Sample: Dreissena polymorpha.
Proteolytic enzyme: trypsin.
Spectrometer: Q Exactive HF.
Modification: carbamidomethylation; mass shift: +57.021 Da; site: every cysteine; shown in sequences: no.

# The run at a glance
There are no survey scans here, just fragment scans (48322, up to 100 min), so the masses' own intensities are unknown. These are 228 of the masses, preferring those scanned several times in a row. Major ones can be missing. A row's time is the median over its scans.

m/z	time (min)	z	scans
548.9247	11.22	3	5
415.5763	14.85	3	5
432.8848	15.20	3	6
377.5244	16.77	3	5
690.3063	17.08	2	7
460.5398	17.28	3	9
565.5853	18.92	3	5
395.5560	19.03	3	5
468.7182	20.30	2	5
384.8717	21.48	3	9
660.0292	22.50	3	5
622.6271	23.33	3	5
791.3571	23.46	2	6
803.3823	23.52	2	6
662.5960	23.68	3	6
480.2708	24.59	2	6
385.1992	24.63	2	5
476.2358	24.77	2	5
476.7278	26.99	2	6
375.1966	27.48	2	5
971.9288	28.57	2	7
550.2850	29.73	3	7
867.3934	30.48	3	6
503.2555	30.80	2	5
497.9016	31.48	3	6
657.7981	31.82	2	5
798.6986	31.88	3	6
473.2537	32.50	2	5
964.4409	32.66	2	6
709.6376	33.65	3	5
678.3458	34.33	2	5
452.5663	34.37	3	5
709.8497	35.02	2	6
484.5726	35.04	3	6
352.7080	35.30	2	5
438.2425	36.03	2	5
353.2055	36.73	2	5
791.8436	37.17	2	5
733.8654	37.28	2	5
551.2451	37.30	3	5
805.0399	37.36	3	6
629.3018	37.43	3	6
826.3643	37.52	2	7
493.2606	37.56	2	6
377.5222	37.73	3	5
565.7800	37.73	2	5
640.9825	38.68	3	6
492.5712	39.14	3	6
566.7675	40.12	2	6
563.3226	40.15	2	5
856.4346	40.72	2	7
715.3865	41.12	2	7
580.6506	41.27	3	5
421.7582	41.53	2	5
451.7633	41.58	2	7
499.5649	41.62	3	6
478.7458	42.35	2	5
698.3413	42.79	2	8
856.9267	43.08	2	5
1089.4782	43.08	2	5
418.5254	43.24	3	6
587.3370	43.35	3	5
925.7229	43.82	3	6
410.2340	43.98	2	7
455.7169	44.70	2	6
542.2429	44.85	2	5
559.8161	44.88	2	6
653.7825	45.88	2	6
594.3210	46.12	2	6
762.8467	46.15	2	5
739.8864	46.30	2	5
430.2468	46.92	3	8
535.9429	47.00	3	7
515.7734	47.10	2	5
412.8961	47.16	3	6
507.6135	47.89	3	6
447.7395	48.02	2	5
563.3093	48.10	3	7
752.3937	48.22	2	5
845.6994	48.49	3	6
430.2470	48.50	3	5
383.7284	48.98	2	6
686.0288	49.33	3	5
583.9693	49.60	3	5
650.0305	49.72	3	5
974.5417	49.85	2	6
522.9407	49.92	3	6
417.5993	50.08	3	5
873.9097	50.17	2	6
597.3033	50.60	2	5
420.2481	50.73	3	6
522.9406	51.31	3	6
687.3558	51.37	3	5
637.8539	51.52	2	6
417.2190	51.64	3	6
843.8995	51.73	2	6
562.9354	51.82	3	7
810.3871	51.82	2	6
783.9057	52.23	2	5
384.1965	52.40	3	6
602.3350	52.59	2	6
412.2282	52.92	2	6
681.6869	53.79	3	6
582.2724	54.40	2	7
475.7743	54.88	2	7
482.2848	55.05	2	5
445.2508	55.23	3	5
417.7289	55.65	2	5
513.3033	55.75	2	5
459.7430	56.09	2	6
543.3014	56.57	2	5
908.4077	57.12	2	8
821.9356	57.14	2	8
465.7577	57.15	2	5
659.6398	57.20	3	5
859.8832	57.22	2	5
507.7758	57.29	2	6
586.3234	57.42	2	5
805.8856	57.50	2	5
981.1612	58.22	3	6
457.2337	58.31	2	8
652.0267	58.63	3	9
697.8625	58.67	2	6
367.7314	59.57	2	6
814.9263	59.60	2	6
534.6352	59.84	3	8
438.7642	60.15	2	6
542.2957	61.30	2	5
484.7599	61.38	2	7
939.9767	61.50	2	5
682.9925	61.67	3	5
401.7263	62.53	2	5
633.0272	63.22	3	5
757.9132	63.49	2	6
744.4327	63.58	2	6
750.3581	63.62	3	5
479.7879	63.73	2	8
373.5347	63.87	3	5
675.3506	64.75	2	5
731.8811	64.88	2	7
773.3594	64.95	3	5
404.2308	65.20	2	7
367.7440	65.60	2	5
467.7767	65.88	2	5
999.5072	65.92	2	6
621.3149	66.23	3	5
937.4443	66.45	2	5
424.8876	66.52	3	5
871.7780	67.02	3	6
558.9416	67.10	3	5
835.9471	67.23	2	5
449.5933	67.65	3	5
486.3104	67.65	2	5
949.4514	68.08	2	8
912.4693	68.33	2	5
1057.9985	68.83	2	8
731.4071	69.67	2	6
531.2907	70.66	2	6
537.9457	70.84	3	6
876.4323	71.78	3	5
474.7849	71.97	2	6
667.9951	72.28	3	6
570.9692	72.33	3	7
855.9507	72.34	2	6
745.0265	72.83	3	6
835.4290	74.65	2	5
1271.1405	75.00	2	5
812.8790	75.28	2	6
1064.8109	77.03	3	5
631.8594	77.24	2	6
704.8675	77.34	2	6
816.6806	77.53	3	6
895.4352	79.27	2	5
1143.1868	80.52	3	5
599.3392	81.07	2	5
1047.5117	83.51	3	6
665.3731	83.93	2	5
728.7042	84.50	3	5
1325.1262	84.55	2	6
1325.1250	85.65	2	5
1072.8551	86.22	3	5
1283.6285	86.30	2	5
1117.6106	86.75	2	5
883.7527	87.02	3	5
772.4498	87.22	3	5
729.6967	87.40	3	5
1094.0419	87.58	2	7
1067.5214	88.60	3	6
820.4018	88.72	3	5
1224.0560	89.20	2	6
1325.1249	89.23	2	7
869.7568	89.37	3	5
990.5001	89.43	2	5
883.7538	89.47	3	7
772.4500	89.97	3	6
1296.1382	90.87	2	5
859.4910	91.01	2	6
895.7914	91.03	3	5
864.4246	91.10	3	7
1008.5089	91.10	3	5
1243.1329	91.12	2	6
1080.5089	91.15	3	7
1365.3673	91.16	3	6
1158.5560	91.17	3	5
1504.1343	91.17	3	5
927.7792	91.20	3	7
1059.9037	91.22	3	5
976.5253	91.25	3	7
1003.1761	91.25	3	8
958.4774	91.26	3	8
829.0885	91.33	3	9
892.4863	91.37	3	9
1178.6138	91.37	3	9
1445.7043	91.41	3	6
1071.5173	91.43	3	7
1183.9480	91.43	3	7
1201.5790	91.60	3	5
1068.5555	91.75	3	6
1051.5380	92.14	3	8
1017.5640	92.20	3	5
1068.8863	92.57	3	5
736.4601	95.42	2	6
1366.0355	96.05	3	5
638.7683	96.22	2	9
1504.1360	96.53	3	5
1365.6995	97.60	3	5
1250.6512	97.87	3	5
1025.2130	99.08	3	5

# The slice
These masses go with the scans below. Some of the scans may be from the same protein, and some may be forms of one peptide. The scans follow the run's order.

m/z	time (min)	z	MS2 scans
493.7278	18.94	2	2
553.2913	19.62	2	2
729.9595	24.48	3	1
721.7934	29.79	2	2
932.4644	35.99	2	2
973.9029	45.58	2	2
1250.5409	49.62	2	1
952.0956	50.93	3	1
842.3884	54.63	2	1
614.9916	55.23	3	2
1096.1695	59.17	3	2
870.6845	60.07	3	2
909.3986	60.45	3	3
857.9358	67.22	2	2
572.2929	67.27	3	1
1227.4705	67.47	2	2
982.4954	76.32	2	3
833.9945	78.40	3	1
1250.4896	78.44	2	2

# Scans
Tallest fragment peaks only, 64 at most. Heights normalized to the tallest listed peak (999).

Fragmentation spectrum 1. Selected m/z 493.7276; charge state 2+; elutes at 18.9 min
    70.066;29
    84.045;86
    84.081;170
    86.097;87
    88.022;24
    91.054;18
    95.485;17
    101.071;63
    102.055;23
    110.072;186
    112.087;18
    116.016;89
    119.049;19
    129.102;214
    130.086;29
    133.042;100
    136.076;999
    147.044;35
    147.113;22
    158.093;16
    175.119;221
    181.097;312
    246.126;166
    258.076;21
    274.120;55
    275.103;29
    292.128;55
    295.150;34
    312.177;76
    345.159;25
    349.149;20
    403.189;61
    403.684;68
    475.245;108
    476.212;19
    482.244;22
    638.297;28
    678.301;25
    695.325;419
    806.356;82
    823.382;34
Best candidate: YQGYYHR, probability 0.99
Protein: Uncharacterized protein (DPMN_176532, A0A9D4E9N2)
Peak labels: immonium Q-NH3 at 84.045 | immonium Q at 101.071 | immonium H at 110.072 | immonium R-NH3 at 112.087 | immonium Y at 136.076 | y1-NH3 at 158.093 | y1 at 175.119 | b2-H2O at 274.120 | b2-NH3 at 275.103 | b2 at 292.128 | y2-NH3 at 295.150 | y2 at 312.177 | b3 at 349.149 | y6-NH3^2 at 403.684 | y3 at 475.245 | y4 at 638.297 | y5-NH3 at 678.301 | y5 at 695.325 | y6-NH3 at 806.356 | y6 at 823.382

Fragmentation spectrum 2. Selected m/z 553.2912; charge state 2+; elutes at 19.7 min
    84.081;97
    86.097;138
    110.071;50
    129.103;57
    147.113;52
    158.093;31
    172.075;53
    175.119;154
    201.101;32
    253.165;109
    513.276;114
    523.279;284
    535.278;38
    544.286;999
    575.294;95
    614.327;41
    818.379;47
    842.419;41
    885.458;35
Best candidate: no confident match

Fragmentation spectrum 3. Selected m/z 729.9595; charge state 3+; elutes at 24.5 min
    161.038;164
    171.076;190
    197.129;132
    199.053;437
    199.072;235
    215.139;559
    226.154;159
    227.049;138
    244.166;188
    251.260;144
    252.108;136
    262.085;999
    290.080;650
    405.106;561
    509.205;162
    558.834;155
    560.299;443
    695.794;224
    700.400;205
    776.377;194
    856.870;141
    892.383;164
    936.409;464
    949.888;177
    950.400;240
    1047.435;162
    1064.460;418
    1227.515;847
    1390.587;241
Best candidate: CEDAANHYYQCTDRCPK, probability 0.99
Protein: Uncharacterized protein (DPMN_176532, A0A9D4E9N2)
Peak labels: y2-H2O at 226.154 | y2 at 244.166 | int(NH) at 252.108 | a2 at 262.085 | b2 at 290.080 | b3 at 405.106 | y4 at 560.299 | y10^2 at 695.794 | y6 at 776.377 | y13^2 at 856.870 | y14^2 at 892.383 | y7 at 936.409 | y15^2 at 949.888 | y8-NH3 at 1047.435 | y8 at 1064.460 | y9 at 1227.515 | y10 at 1390.587

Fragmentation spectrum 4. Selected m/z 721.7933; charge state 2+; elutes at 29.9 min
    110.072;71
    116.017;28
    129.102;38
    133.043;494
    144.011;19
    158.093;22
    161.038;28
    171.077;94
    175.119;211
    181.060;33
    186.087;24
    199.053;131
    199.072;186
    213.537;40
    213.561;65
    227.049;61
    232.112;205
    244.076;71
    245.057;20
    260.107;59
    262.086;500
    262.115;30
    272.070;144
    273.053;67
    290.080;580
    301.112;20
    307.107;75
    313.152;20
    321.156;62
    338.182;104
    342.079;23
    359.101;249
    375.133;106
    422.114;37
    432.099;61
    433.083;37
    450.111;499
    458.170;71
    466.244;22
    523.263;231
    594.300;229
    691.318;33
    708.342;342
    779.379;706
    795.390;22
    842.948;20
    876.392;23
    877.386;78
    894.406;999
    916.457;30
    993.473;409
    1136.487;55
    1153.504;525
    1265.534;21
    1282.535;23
Best candidate: CECVDANAGQYR, probability 0.99
Protein: Uncharacterized protein (DPMN_176532, A0A9D4E9N2)
Peak labels: a1 at 133.043 | y1-NH3 at 158.093 | y1 at 175.119 | int(AN) at 186.087 | int(CV-CO) at 232.112 | int(CV) at 260.107 | a2 at 262.086 | b2-H2O at 272.070 | b2 at 290.080 | int(DAN) at 301.112 | y2-NH3 at 321.156 | y2 at 338.182 | int(CVD) at 375.133 | a3 at 422.114 | b3-H2O at 432.099 | b3 at 450.111 | y3 at 466.244 | y4 at 523.263 | y5 at 594.300 | y6-NH3 at 691.318 | y6 at 708.342 | y7 at 779.379 | y8-H2O at 876.392 | y8-NH3 at 877.386 | y8 at 894.406 | y9 at 993.473 | y10-NH3 at 1136.487 | y10 at 1153.504

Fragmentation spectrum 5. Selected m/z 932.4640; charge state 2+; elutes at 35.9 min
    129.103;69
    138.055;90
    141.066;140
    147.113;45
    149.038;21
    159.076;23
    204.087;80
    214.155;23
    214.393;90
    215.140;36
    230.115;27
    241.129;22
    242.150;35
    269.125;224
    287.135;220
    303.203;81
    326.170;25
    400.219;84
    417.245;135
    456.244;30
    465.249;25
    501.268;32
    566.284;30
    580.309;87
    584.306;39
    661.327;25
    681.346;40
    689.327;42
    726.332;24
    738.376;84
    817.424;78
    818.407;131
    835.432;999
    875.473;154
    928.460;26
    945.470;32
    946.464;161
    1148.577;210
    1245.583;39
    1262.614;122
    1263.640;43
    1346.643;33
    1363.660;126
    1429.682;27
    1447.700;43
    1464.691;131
Best candidate: GTQLTTNGQQPGTYNGVK, probability 0.99
Protein: Uncharacterized protein (DPMN_176532, A0A9D4E9N2)
Peak labels: y1-H2O at 129.103 | b2-H2O at 141.066 | y1 at 147.113 | b2 at 159.076 | int(QL-CO) at 214.155 | int(LT) at 215.140 | int(TQ) at 230.115 | int(QL) at 242.150 | b3-H2O at 269.125 | b3 at 287.135 | y3 at 303.203 | b4 at 400.219 | y4 at 417.245 | b5 at 501.268 | y5 at 580.309 | b6-H2O at 584.306 | y7 at 738.376 | y8-H2O at 817.424 | y8-NH3 at 818.407 | y8 at 835.432 | y9-NH3 at 946.464 | y11 at 1148.577 | y12-NH3 at 1245.583 | y12 at 1262.614 | y13-NH3 at 1346.643 | y13 at 1363.660 | b14-H2O at 1429.682

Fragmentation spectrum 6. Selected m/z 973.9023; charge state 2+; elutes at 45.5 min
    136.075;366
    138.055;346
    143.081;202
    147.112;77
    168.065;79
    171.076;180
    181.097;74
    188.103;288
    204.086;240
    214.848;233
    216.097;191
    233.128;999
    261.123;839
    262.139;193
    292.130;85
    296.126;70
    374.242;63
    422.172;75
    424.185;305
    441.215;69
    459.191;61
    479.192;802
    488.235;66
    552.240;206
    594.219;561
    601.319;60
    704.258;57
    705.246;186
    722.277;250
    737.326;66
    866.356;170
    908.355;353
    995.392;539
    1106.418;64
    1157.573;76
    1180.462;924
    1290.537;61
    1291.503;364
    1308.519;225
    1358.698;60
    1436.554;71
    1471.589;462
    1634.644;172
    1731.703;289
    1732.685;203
Best candidate: NTPYYQGQSWQDGCDK, probability 0.99
Protein: Uncharacterized protein (DPMN_176532, A0A9D4E9N2)
Peak labels: immonium Y at 136.075 | y1 at 147.112 | a2 at 188.103 | b2 at 216.097 | int(PY-CO) at 233.128 | int(PY) at 261.123 | y2 at 262.139 | int(YQ) at 292.130 | b3-NH3 at 296.126 | y3 at 422.172 | int(PYY) at 424.185 | b4-NH3 at 459.191 | y4 at 479.192 | int(PYYQ) at 552.240 | y5 at 594.219 | y6-H2O at 704.258 | y6-NH3 at 705.246 | y6 at 722.277 | int(PYYQGQ) at 737.326 | y14^2 at 866.356 | y7 at 908.355 | y8 at 995.392 | y9-NH3 at 1106.418 | y10 at 1180.462 | y11-NH3 at 1291.503 | y11 at 1308.519 | y12 at 1471.589 | y13 at 1634.644 | y14 at 1731.703

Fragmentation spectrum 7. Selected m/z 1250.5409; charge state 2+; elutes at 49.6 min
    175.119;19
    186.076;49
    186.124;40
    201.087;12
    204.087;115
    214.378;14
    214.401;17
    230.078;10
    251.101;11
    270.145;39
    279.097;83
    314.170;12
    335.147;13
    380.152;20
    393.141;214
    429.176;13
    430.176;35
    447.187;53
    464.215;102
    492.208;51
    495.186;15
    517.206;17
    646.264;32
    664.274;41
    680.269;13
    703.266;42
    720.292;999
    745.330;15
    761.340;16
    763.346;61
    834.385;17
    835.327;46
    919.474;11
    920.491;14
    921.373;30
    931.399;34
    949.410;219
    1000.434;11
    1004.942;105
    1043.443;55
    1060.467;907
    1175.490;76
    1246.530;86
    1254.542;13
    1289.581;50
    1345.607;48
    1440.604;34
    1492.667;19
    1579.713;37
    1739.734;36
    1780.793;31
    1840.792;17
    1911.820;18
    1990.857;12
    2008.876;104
Best candidate: YDNVPATCSFVADPKDPQCCR, probability 0.99
Protein: Uncharacterized protein (DPMN_176532, A0A9D4E9N2)
Peak labels: y1 at 175.119 | int(DN) at 230.078 | a2 at 251.101 | int(PAT) at 270.145 | b2 at 279.097 | y2 at 335.147 | b3 at 393.141 | int(PATC) at 430.176 | a4 at 464.215 | b4 at 492.208 | y3 at 495.186 | int(PATCS) at 517.206 | int(PATCSF) at 664.274 | y5-NH3 at 703.266 | y5 at 720.292 | b7 at 761.340 | y6 at 835.327 | b8 at 921.373 | y17^2 at 1004.942 | y8-NH3 at 1043.443 | y8 at 1060.467 | y9 at 1175.490 | y10 at 1246.530 | b11 at 1254.542 | y11 at 1345.607 | b13 at 1440.604 | y12 at 1492.667 | y13 at 1579.713 | y14 at 1739.734 | b16 at 1780.793 | y15 at 1840.792 | y16 at 1911.820 | y17-H2O at 1990.857 | y17 at 2008.876

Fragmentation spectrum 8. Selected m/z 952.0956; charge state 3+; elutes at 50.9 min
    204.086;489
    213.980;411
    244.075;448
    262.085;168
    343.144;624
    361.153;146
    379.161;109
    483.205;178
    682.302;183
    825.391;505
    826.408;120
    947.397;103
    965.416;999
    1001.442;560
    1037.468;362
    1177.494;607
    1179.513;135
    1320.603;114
Best candidate: CTVYTNIPPQCTLQPDPADSCCKK picked at isotope +1, probability 0.90
Protein: Uncharacterized protein (DPMN_176532, A0A9D4E9N2)
Peak labels: b2-H2O at 244.075 | b2 at 262.085 | b3-H2O at 343.144 | b3 at 361.153 | int(YTN) at 379.161 | y5 at 682.302 | y8-H2O at 947.397 | y8 at 965.416 | y17^2 at 1001.442 | y10 at 1177.494

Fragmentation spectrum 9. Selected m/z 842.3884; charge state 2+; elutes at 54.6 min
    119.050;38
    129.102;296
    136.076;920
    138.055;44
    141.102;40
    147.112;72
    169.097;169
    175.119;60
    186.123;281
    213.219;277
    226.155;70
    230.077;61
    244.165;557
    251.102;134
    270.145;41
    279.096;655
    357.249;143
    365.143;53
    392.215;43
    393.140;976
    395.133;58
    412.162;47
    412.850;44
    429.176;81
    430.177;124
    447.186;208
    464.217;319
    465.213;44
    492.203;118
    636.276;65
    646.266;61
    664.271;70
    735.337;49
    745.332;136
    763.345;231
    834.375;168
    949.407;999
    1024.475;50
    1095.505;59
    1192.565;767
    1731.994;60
Relative to scan 7, this peptide measures about 816.30 Da lighter. The peaks in common include that scan's b2, b3 and b4. Shifted by that mass: that scan's y8 to 244.165 (y2 here), y15 to 1024.475 (y9 here), y16 to 1095.505 (y10 here), y17 to 1192.565 (y11 here).
Best candidate: YDNVPATCSFVADPK, probability 0.99
Protein: Uncharacterized protein (DPMN_176532, A0A9D4E9N2)
Peak labels: y1-H2O at 129.102 | immonium Y at 136.076 | int(PA-CO) at 141.102 | y1 at 147.112 | int(PA) at 169.097 | y2-H2O at 226.155 | int(DN) at 230.077 | y2 at 244.165 | a2 at 251.102 | int(PAT) at 270.145 | b2 at 279.096 | a3 at 365.143 | b3 at 393.140 | int(PATC) at 430.177 | b4 at 492.203 | int(PATCSF) at 664.271 | y9 at 1024.475 | y10 at 1095.505 | y11 at 1192.565

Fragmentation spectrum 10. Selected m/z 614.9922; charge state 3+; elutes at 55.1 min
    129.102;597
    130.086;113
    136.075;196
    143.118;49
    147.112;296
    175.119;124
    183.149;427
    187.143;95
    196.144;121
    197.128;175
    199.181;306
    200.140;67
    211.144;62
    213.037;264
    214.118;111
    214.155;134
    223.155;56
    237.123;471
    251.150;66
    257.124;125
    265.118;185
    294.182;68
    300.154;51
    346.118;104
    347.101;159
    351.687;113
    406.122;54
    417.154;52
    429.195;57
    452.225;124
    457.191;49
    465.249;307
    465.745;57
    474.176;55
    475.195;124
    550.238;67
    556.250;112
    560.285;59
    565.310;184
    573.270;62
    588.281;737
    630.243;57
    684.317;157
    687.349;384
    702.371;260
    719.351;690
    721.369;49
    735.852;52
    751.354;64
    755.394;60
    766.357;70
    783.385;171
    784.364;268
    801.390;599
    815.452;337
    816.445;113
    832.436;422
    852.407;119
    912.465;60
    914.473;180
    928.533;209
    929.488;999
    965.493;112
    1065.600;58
Best candidate: KCADIVNLPLGCQQVK, probability 0.99
Protein: Uncharacterized protein (DPMN_176532, A0A9D4E9N2)
Peak labels: y1-H2O at 129.102 | y1-NH3 at 130.086 | y1 at 147.112 | int(LP-CO) at 183.149 | int(LP) at 211.144 | int(VN) at 214.118 | int(QQ) at 257.124 | int(ADI) at 300.154 | int(GCQ) at 346.118 | int(CAD) at 347.101 | int(CQQ) at 417.154 | b4-H2O at 457.191 | y8^2 at 465.249 | int(GCQQ) at 474.176 | b4 at 475.195 | a5 at 560.285 | b5 at 588.281 | int(PLGCQQ) at 684.317 | b6 at 687.349 | y6 at 719.351 | b7-H2O at 783.385 | b7-NH3 at 784.364 | b7 at 801.390 | y7 at 832.436 | y8-NH3 at 912.465 | b8 at 914.473 | y8 at 929.488

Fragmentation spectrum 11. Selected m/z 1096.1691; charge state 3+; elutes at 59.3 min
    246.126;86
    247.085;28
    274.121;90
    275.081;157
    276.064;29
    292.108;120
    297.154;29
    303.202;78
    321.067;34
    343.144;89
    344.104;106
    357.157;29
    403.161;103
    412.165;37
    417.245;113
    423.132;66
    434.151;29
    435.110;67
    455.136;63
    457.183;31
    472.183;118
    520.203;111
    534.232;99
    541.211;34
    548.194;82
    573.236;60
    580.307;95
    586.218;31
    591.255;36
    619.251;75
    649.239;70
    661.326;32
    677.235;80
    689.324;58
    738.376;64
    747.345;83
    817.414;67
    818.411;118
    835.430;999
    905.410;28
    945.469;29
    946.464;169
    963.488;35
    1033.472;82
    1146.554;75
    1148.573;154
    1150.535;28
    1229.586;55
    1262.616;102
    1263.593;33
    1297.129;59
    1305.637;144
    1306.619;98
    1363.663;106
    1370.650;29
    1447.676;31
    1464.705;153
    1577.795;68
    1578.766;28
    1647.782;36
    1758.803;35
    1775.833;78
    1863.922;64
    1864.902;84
Relative to scan 5, this peptide measures about 1422.57 Da heavier. Shared peaks include that scan's y3, y4, y5, y7, y8, y11, y12 and y13.
Best candidate: GGCCLEPVCDFKGTQLTTNGQQPGTYNGVK, probability 0.99
Protein: Uncharacterized protein (DPMN_176532, A0A9D4E9N2)
Peak labels: int(CL-CO) at 246.126 | a3 at 247.085 | int(CL) at 274.121 | b3 at 275.081 | int(CD) at 276.064 | y3 at 303.202 | int(CC) at 321.067 | int(PVC) at 357.157 | int(CLE) at 403.161 | y4 at 417.245 | int(CDF) at 423.132 | int(CCL) at 434.151 | b4 at 435.110 | int(PVCD) at 472.183 | a5 at 520.203 | b5 at 548.194 | y5 at 580.307 | int(PVCDF) at 619.251 | a6 at 649.239 | b6 at 677.235 | y7 at 738.376 | int(PVCDFK) at 747.345 | y8-H2O at 817.414 | y8-NH3 at 818.411 | y8 at 835.430 | y9-H2O at 945.469 | y9-NH3 at 946.464 | y9 at 963.488 | y11 at 1148.573 | y12 at 1262.616 | y24-NH3^2 at 1297.129 | y24^2 at 1305.637 | y13 at 1363.663 | y14-NH3 at 1447.676 | y14 at 1464.705 | y15 at 1577.795 | y18 at 1863.922

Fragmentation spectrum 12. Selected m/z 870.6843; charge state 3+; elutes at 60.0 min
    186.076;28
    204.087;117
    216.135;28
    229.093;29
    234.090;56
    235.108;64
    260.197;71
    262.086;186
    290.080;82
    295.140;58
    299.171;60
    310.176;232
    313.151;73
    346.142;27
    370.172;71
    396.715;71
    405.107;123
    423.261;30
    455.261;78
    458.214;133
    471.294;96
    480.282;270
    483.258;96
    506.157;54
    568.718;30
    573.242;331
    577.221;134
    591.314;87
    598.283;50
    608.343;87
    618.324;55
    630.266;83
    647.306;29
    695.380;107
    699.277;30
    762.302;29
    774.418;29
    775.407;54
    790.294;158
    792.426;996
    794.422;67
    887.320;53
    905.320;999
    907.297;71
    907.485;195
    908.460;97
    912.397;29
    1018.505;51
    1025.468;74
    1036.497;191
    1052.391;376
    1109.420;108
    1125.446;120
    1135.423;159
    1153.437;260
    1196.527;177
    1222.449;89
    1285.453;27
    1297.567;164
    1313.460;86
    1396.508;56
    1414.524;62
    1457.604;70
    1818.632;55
Best candidate: RWDDGCDFTCTCEDPSQGLYK, probability 0.99
Protein: Uncharacterized protein (DPMN_176532, A0A9D4E9N2)
Peak labels: int(TC-CO) at 234.090 | int(TC) at 262.086 | int(CE) at 290.080 | int(PSQ-H2O) at 295.140 | int(QGL) at 299.171 | y2 at 310.176 | int(PSQ) at 313.151 | int(PSQG) at 370.172 | y7^2 at 396.715 | int(CED) at 405.107 | y3 at 423.261 | b3 at 458.214 | y4 at 480.282 | int(PSQGL) at 483.258 | int(TCED) at 506.157 | b4 at 573.242 | b9^2 at 577.221 | y5-NH3 at 591.314 | y5 at 608.343 | b5 at 630.266 | y6 at 695.380 | a6 at 762.302 | y7-H2O at 774.418 | y7-NH3 at 775.407 | b6 at 790.294 | y7 at 792.426 | b7 at 905.320 | y9 at 1036.497 | b8 at 1052.391 | a9 at 1125.446 | b9-H2O at 1135.423 | b9 at 1153.437 | y10 at 1196.527 | y11 at 1297.567 | b10 at 1313.460 | b11-H2O at 1396.508 | b11 at 1414.524 | y12 at 1457.604 | b14 at 1818.632

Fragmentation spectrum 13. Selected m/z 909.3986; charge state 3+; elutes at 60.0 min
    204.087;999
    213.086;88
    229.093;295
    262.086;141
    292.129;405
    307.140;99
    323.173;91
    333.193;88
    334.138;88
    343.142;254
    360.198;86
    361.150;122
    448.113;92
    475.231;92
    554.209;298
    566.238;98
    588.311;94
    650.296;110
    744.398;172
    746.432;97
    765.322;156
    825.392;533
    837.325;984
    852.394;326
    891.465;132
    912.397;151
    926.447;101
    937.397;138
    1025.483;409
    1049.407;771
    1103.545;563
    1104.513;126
Best candidate: CTVYTNIPPQCTLQPDPADSCCK picked at isotope +1, probability 0.90
Protein: Uncharacterized protein (DPMN_176532, A0A9D4E9N2)
Peak labels: b2 at 262.086 | y2 at 307.140 | int(PPQ) at 323.173 | b3-H2O at 343.142 | b3 at 361.150 | y4 at 554.209 | y7 at 837.325 | b7 at 852.394 | y16^2 at 937.397 | y9 at 1049.407

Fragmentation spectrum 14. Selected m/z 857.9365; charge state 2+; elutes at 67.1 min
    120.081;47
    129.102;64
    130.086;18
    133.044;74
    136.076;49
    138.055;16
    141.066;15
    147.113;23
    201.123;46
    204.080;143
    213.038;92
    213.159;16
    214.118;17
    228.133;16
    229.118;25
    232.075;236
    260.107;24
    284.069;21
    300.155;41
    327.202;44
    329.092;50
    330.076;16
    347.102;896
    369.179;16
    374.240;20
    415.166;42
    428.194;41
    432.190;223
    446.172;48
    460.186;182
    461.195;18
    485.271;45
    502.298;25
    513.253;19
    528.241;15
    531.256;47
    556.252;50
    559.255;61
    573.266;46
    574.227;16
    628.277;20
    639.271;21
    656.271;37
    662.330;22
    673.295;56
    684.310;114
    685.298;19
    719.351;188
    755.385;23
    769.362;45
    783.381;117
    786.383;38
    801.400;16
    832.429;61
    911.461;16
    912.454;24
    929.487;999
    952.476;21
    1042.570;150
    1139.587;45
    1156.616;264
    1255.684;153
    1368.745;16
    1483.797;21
Against scan 10, this peptide measures about 128.10 Da lighter. The peaks in common include that scan's y1, y6, y7 and y8. Shifted by that mass: scan 10's b4 to 347.102 (b3 here), b5 to 460.186 (b4 here), b6 to 559.255 (b5 here), b7 to 673.295 (b6 here), b8 to 786.383 (b7 here).
Best candidate: CADIVNLPLGCQQVK, probability 0.99
Protein: Uncharacterized protein (DPMN_176532, A0A9D4E9N2)
Peak labels: y1-H2O at 129.102 | y1-NH3 at 130.086 | a1 at 133.044 | y1 at 147.113 | int(DI-CO) at 201.123 | a2 at 204.080 | int(IV) at 213.159 | int(VN) at 214.118 | int(NL) at 228.133 | int(DI) at 229.118 | b2 at 232.075 | int(ADI) at 300.155 | int(IVN) at 327.202 | b3-H2O at 329.092 | b3 at 347.102 | y3 at 374.240 | int(PLGC) at 428.194 | a4 at 432.190 | b4 at 460.186 | y4-NH3 at 485.271 | y4 at 502.298 | a5 at 531.256 | int(PLGCQ) at 556.252 | b5 at 559.255 | b6-NH3 at 656.271 | y5 at 662.330 | b6 at 673.295 | int(PLGCQQ) at 684.310 | y6 at 719.351 | b7-NH3 at 769.362 | b7 at 786.383 | y7 at 832.429 | y8-NH3 at 912.454 | y8 at 929.487 | y9 at 1042.570 | y10-NH3 at 1139.587 | y10 at 1156.616 | y11 at 1255.684 | y13 at 1483.797

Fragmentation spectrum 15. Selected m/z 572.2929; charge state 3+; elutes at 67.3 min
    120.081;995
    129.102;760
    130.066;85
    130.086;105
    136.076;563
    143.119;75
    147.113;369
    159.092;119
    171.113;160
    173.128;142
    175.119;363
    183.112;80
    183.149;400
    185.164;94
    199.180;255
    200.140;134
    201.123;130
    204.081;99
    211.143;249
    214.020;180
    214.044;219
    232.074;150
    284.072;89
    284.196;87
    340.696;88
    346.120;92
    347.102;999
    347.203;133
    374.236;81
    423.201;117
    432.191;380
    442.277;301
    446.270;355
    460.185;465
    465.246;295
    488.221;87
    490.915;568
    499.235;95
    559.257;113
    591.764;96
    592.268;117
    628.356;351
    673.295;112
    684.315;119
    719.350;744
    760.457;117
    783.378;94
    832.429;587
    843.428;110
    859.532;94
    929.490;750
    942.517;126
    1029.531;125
The same neutral mass as scan 14, at another charge and at about the same time. Recurring here: that scan's b4, b5, b6, y1, y3, y6, y7 and y8.
Best candidate: CADIVNLPLGCQQVK, probability 0.99
Protein: Uncharacterized protein (DPMN_176532, A0A9D4E9N2)
Peak labels: y1-H2O at 129.102 | y1-NH3 at 130.086 | y1 at 147.113 | a2 at 204.081 | b2 at 232.074 | int(GCQ) at 346.120 | b3 at 347.102 | y3 at 374.236 | a4 at 432.191 | b4 at 460.185 | y8^2 at 465.246 | b5 at 559.257 | b6 at 673.295 | int(PLGCQQ) at 684.315 | y6 at 719.350 | y7 at 832.429 | y8 at 929.490

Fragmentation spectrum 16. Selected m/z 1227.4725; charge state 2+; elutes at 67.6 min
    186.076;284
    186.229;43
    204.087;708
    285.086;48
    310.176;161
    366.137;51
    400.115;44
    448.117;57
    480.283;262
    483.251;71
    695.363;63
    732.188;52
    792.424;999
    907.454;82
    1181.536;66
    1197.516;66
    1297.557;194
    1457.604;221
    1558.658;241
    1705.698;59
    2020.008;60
Against scan 12, the neutral mass is about 156.10 Da lighter. Shared peaks include scan 12's y2, y4, y6, y7, y11 and y12.
Best candidate: WDDGCDFTCTCEDPSQGLYK, probability 0.90
Protein: Uncharacterized protein (DPMN_176532, A0A9D4E9N2)
Peak labels: y2 at 310.176 | y4 at 480.283 | y6 at 695.363 | y7 at 792.424 | y8 at 907.454 | y11 at 1297.557 | y12 at 1457.604 | y13 at 1558.658 | y14 at 1705.698

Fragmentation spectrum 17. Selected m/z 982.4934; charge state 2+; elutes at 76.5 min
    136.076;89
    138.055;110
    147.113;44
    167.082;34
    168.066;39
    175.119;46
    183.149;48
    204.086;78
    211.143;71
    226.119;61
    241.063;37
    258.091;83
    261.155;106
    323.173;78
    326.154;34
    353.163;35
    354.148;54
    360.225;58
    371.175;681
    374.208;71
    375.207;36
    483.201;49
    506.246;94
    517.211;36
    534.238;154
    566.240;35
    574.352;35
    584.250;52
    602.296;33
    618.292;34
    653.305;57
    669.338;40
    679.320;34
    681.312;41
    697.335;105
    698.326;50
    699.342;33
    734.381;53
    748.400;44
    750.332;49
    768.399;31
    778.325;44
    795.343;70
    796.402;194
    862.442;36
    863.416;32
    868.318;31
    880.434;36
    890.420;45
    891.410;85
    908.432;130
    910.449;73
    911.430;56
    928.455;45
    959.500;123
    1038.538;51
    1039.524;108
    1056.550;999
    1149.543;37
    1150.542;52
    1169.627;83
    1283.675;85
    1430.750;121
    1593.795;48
Best candidate: CPLYFNLPPQCTLVNK, probability 0.99
Protein: Uncharacterized protein (DPMN_176532, A0A9D4E9N2)
Peak labels: immonium Y at 136.076 | y1 at 147.113 | int(PL-CO) at 183.149 | int(PL) at 211.143 | int(PQ) at 226.119 | b2 at 258.091 | y2 at 261.155 | int(PPQ) at 323.173 | b3-H2O at 353.163 | y3 at 360.225 | b3 at 371.175 | int(PLY) at 374.208 | int(PPQC) at 483.201 | a4 at 506.246 | b4 at 534.238 | y5 at 574.352 | int(PPQCT) at 584.250 | b5 at 681.312 | int(PPQCTL) at 697.335 | y6 at 734.381 | int(PLYFNL) at 748.400 | b6-NH3 at 778.325 | b6 at 795.343 | y7 at 862.442 | a7 at 880.434 | b7-H2O at 890.420 | b7-NH3 at 891.410 | b7 at 908.432 | y8 at 959.500 | y9-H2O at 1038.538 | y9-NH3 at 1039.524 | y9 at 1056.550 | y10 at 1169.627 | y11 at 1283.675 | y12 at 1430.750 | y13 at 1593.795

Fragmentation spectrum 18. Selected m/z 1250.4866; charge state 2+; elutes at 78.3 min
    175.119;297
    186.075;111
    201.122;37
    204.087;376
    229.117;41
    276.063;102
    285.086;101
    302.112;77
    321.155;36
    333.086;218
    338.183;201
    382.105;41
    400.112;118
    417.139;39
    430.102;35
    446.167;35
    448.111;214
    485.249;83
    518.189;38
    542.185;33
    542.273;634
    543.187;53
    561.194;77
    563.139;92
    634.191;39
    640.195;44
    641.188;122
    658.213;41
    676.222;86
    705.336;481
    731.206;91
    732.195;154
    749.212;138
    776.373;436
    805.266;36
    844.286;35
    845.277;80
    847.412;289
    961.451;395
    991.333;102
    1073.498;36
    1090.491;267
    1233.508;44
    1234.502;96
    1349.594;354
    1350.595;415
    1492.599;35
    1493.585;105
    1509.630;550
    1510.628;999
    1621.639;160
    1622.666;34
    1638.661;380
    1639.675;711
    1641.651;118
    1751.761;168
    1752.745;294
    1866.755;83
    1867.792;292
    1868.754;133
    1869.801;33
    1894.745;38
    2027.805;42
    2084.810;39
Best candidate: WDDGCDLECVCENAAYGFYR, probability 0.99
Protein: Uncharacterized protein (DPMN_176532, A0A9D4E9N2)
Peak labels: y1 at 175.119 | int(DL-CO) at 201.122 | int(DL) at 229.117 | int(CD) at 276.063 | b2 at 302.112 | y2-NH3 at 321.155 | int(DGC) at 333.086 | y2 at 338.183 | b3 at 417.139 | int(GCDL) at 446.167 | int(DDGC) at 448.111 | y3 at 485.249 | int(CDLE) at 518.189 | y4 at 542.273 | b5 at 634.191 | y5 at 705.336 | b6-H2O at 731.206 | b6 at 749.212 | y6 at 776.373 | b7-H2O at 844.286 | y7 at 847.412 | y8 at 961.451 | b8 at 991.333 | y9 at 1090.491 | y10-NH3 at 1233.508 | y11 at 1349.594 | y11 M+1 at 1350.595 | y12-NH3 at 1492.599 | y12 at 1509.630 | y12 M+1 at 1510.628 | y13-NH3 at 1621.639 | y13 at 1638.661 | y13 M+1 at 1639.675 | y14 at 1751.761 | y15 at 1866.755

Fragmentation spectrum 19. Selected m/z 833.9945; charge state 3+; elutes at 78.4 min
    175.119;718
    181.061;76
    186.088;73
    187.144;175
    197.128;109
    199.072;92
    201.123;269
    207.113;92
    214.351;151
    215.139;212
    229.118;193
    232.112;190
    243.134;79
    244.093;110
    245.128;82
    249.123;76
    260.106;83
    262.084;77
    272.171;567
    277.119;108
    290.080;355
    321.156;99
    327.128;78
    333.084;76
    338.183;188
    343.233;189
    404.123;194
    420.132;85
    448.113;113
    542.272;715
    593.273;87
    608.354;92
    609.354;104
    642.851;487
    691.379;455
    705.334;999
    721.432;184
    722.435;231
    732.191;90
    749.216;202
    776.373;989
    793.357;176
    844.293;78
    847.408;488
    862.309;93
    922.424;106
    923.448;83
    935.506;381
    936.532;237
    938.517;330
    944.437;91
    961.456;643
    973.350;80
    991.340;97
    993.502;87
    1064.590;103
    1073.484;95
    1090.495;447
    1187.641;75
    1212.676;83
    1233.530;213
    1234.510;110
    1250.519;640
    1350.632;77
Same neutral mass as scan 18, in a different charge state and at about the same time. Shared peaks include that scan's y1, y2, y4, y5, y6, y7, y8 and y9.
Best candidate: WDDGCDLECVCENAAYGFYR, probability 0.99
Protein: Uncharacterized protein (DPMN_176532, A0A9D4E9N2)
Peak labels: y1 at 175.119 | int(NA) at 186.088 | int(DL-CO) at 201.123 | int(LE-CO) at 215.139 | int(DL) at 229.118 | int(CV-CO) at 232.112 | int(LE) at 243.134 | int(EN) at 244.093 | int(CV) at 260.106 | int(EC-CO) at 262.084 | int(EC) at 290.080 | y2-NH3 at 321.156 | int(DGC) at 333.084 | y2 at 338.183 | int(CEN) at 404.123 | int(DDGC) at 448.113 | y4 at 542.272 | y5 at 705.334 | b6 at 749.216 | y6 at 776.373 | b7-H2O at 844.293 | y7 at 847.408 | b7 at 862.309 | y8-NH3 at 944.437 | y8 at 961.456 | b8 at 991.340 | y9 at 1090.495 | y10 at 1250.519

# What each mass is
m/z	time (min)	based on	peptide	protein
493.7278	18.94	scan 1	YQGYYHR	Uncharacterized protein (A0A9D4E9N2)
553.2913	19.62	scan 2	unlabelled	-
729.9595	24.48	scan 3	CEDAANHYYQCTDRCPK	Uncharacterized protein (A0A9D4E9N2)
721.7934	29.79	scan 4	CECVDANAGQYR	Uncharacterized protein (A0A9D4E9N2)
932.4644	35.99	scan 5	GTQLTTNGQQPGTYNGVK	Uncharacterized protein (A0A9D4E9N2)
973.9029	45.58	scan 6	NTPYYQGQSWQDGCDK	Uncharacterized protein (A0A9D4E9N2)
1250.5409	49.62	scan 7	YDNVPATCSFVADPKDPQCCR	Uncharacterized protein (A0A9D4E9N2)
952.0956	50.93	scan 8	CTVYTNIPPQCTLQPDPADSCCKK picked at isotope +1	Uncharacterized protein (A0A9D4E9N2)
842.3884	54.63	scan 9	YDNVPATCSFVADPK	Uncharacterized protein (A0A9D4E9N2)
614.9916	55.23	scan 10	KCADIVNLPLGCQQVK	Uncharacterized protein (A0A9D4E9N2)
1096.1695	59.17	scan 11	GGCCLEPVCDFKGTQLTTNGQQPGTYNGVK	Uncharacterized protein (A0A9D4E9N2)
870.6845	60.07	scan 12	RWDDGCDFTCTCEDPSQGLYK	Uncharacterized protein (A0A9D4E9N2)
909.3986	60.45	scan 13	CTVYTNIPPQCTLQPDPADSCCK picked at isotope +1	Uncharacterized protein (A0A9D4E9N2)
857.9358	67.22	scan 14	CADIVNLPLGCQQVK	Uncharacterized protein (A0A9D4E9N2)
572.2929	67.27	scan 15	CADIVNLPLGCQQVK	Uncharacterized protein (A0A9D4E9N2)
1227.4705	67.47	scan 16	WDDGCDFTCTCEDPSQGLYK	Uncharacterized protein (A0A9D4E9N2)
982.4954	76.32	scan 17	CPLYFNLPPQCTLVNK	Uncharacterized protein (A0A9D4E9N2)
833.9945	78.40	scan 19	WDDGCDLECVCENAAYGFYR	Uncharacterized protein (A0A9D4E9N2)
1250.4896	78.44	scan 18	WDDGCDLECVCENAAYGFYR	Uncharacterized protein (A0A9D4E9N2)

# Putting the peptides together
- Scans 1, 3, 4, 5, 6, 7, 8, 9, 10, 11, 12, 13, 14, 15, 16, 17, 18 and 19: 16 peptides of Uncharacterized protein (DPMN_176532, A0A9D4E9N2). These scans cover residues 1038-1083, 1089-1104, 1239-1258, 1262-1277, 1350-1370, 1482-1493, 1498-1521, 1551-1557 and 1572-1609 of its 1687 residues.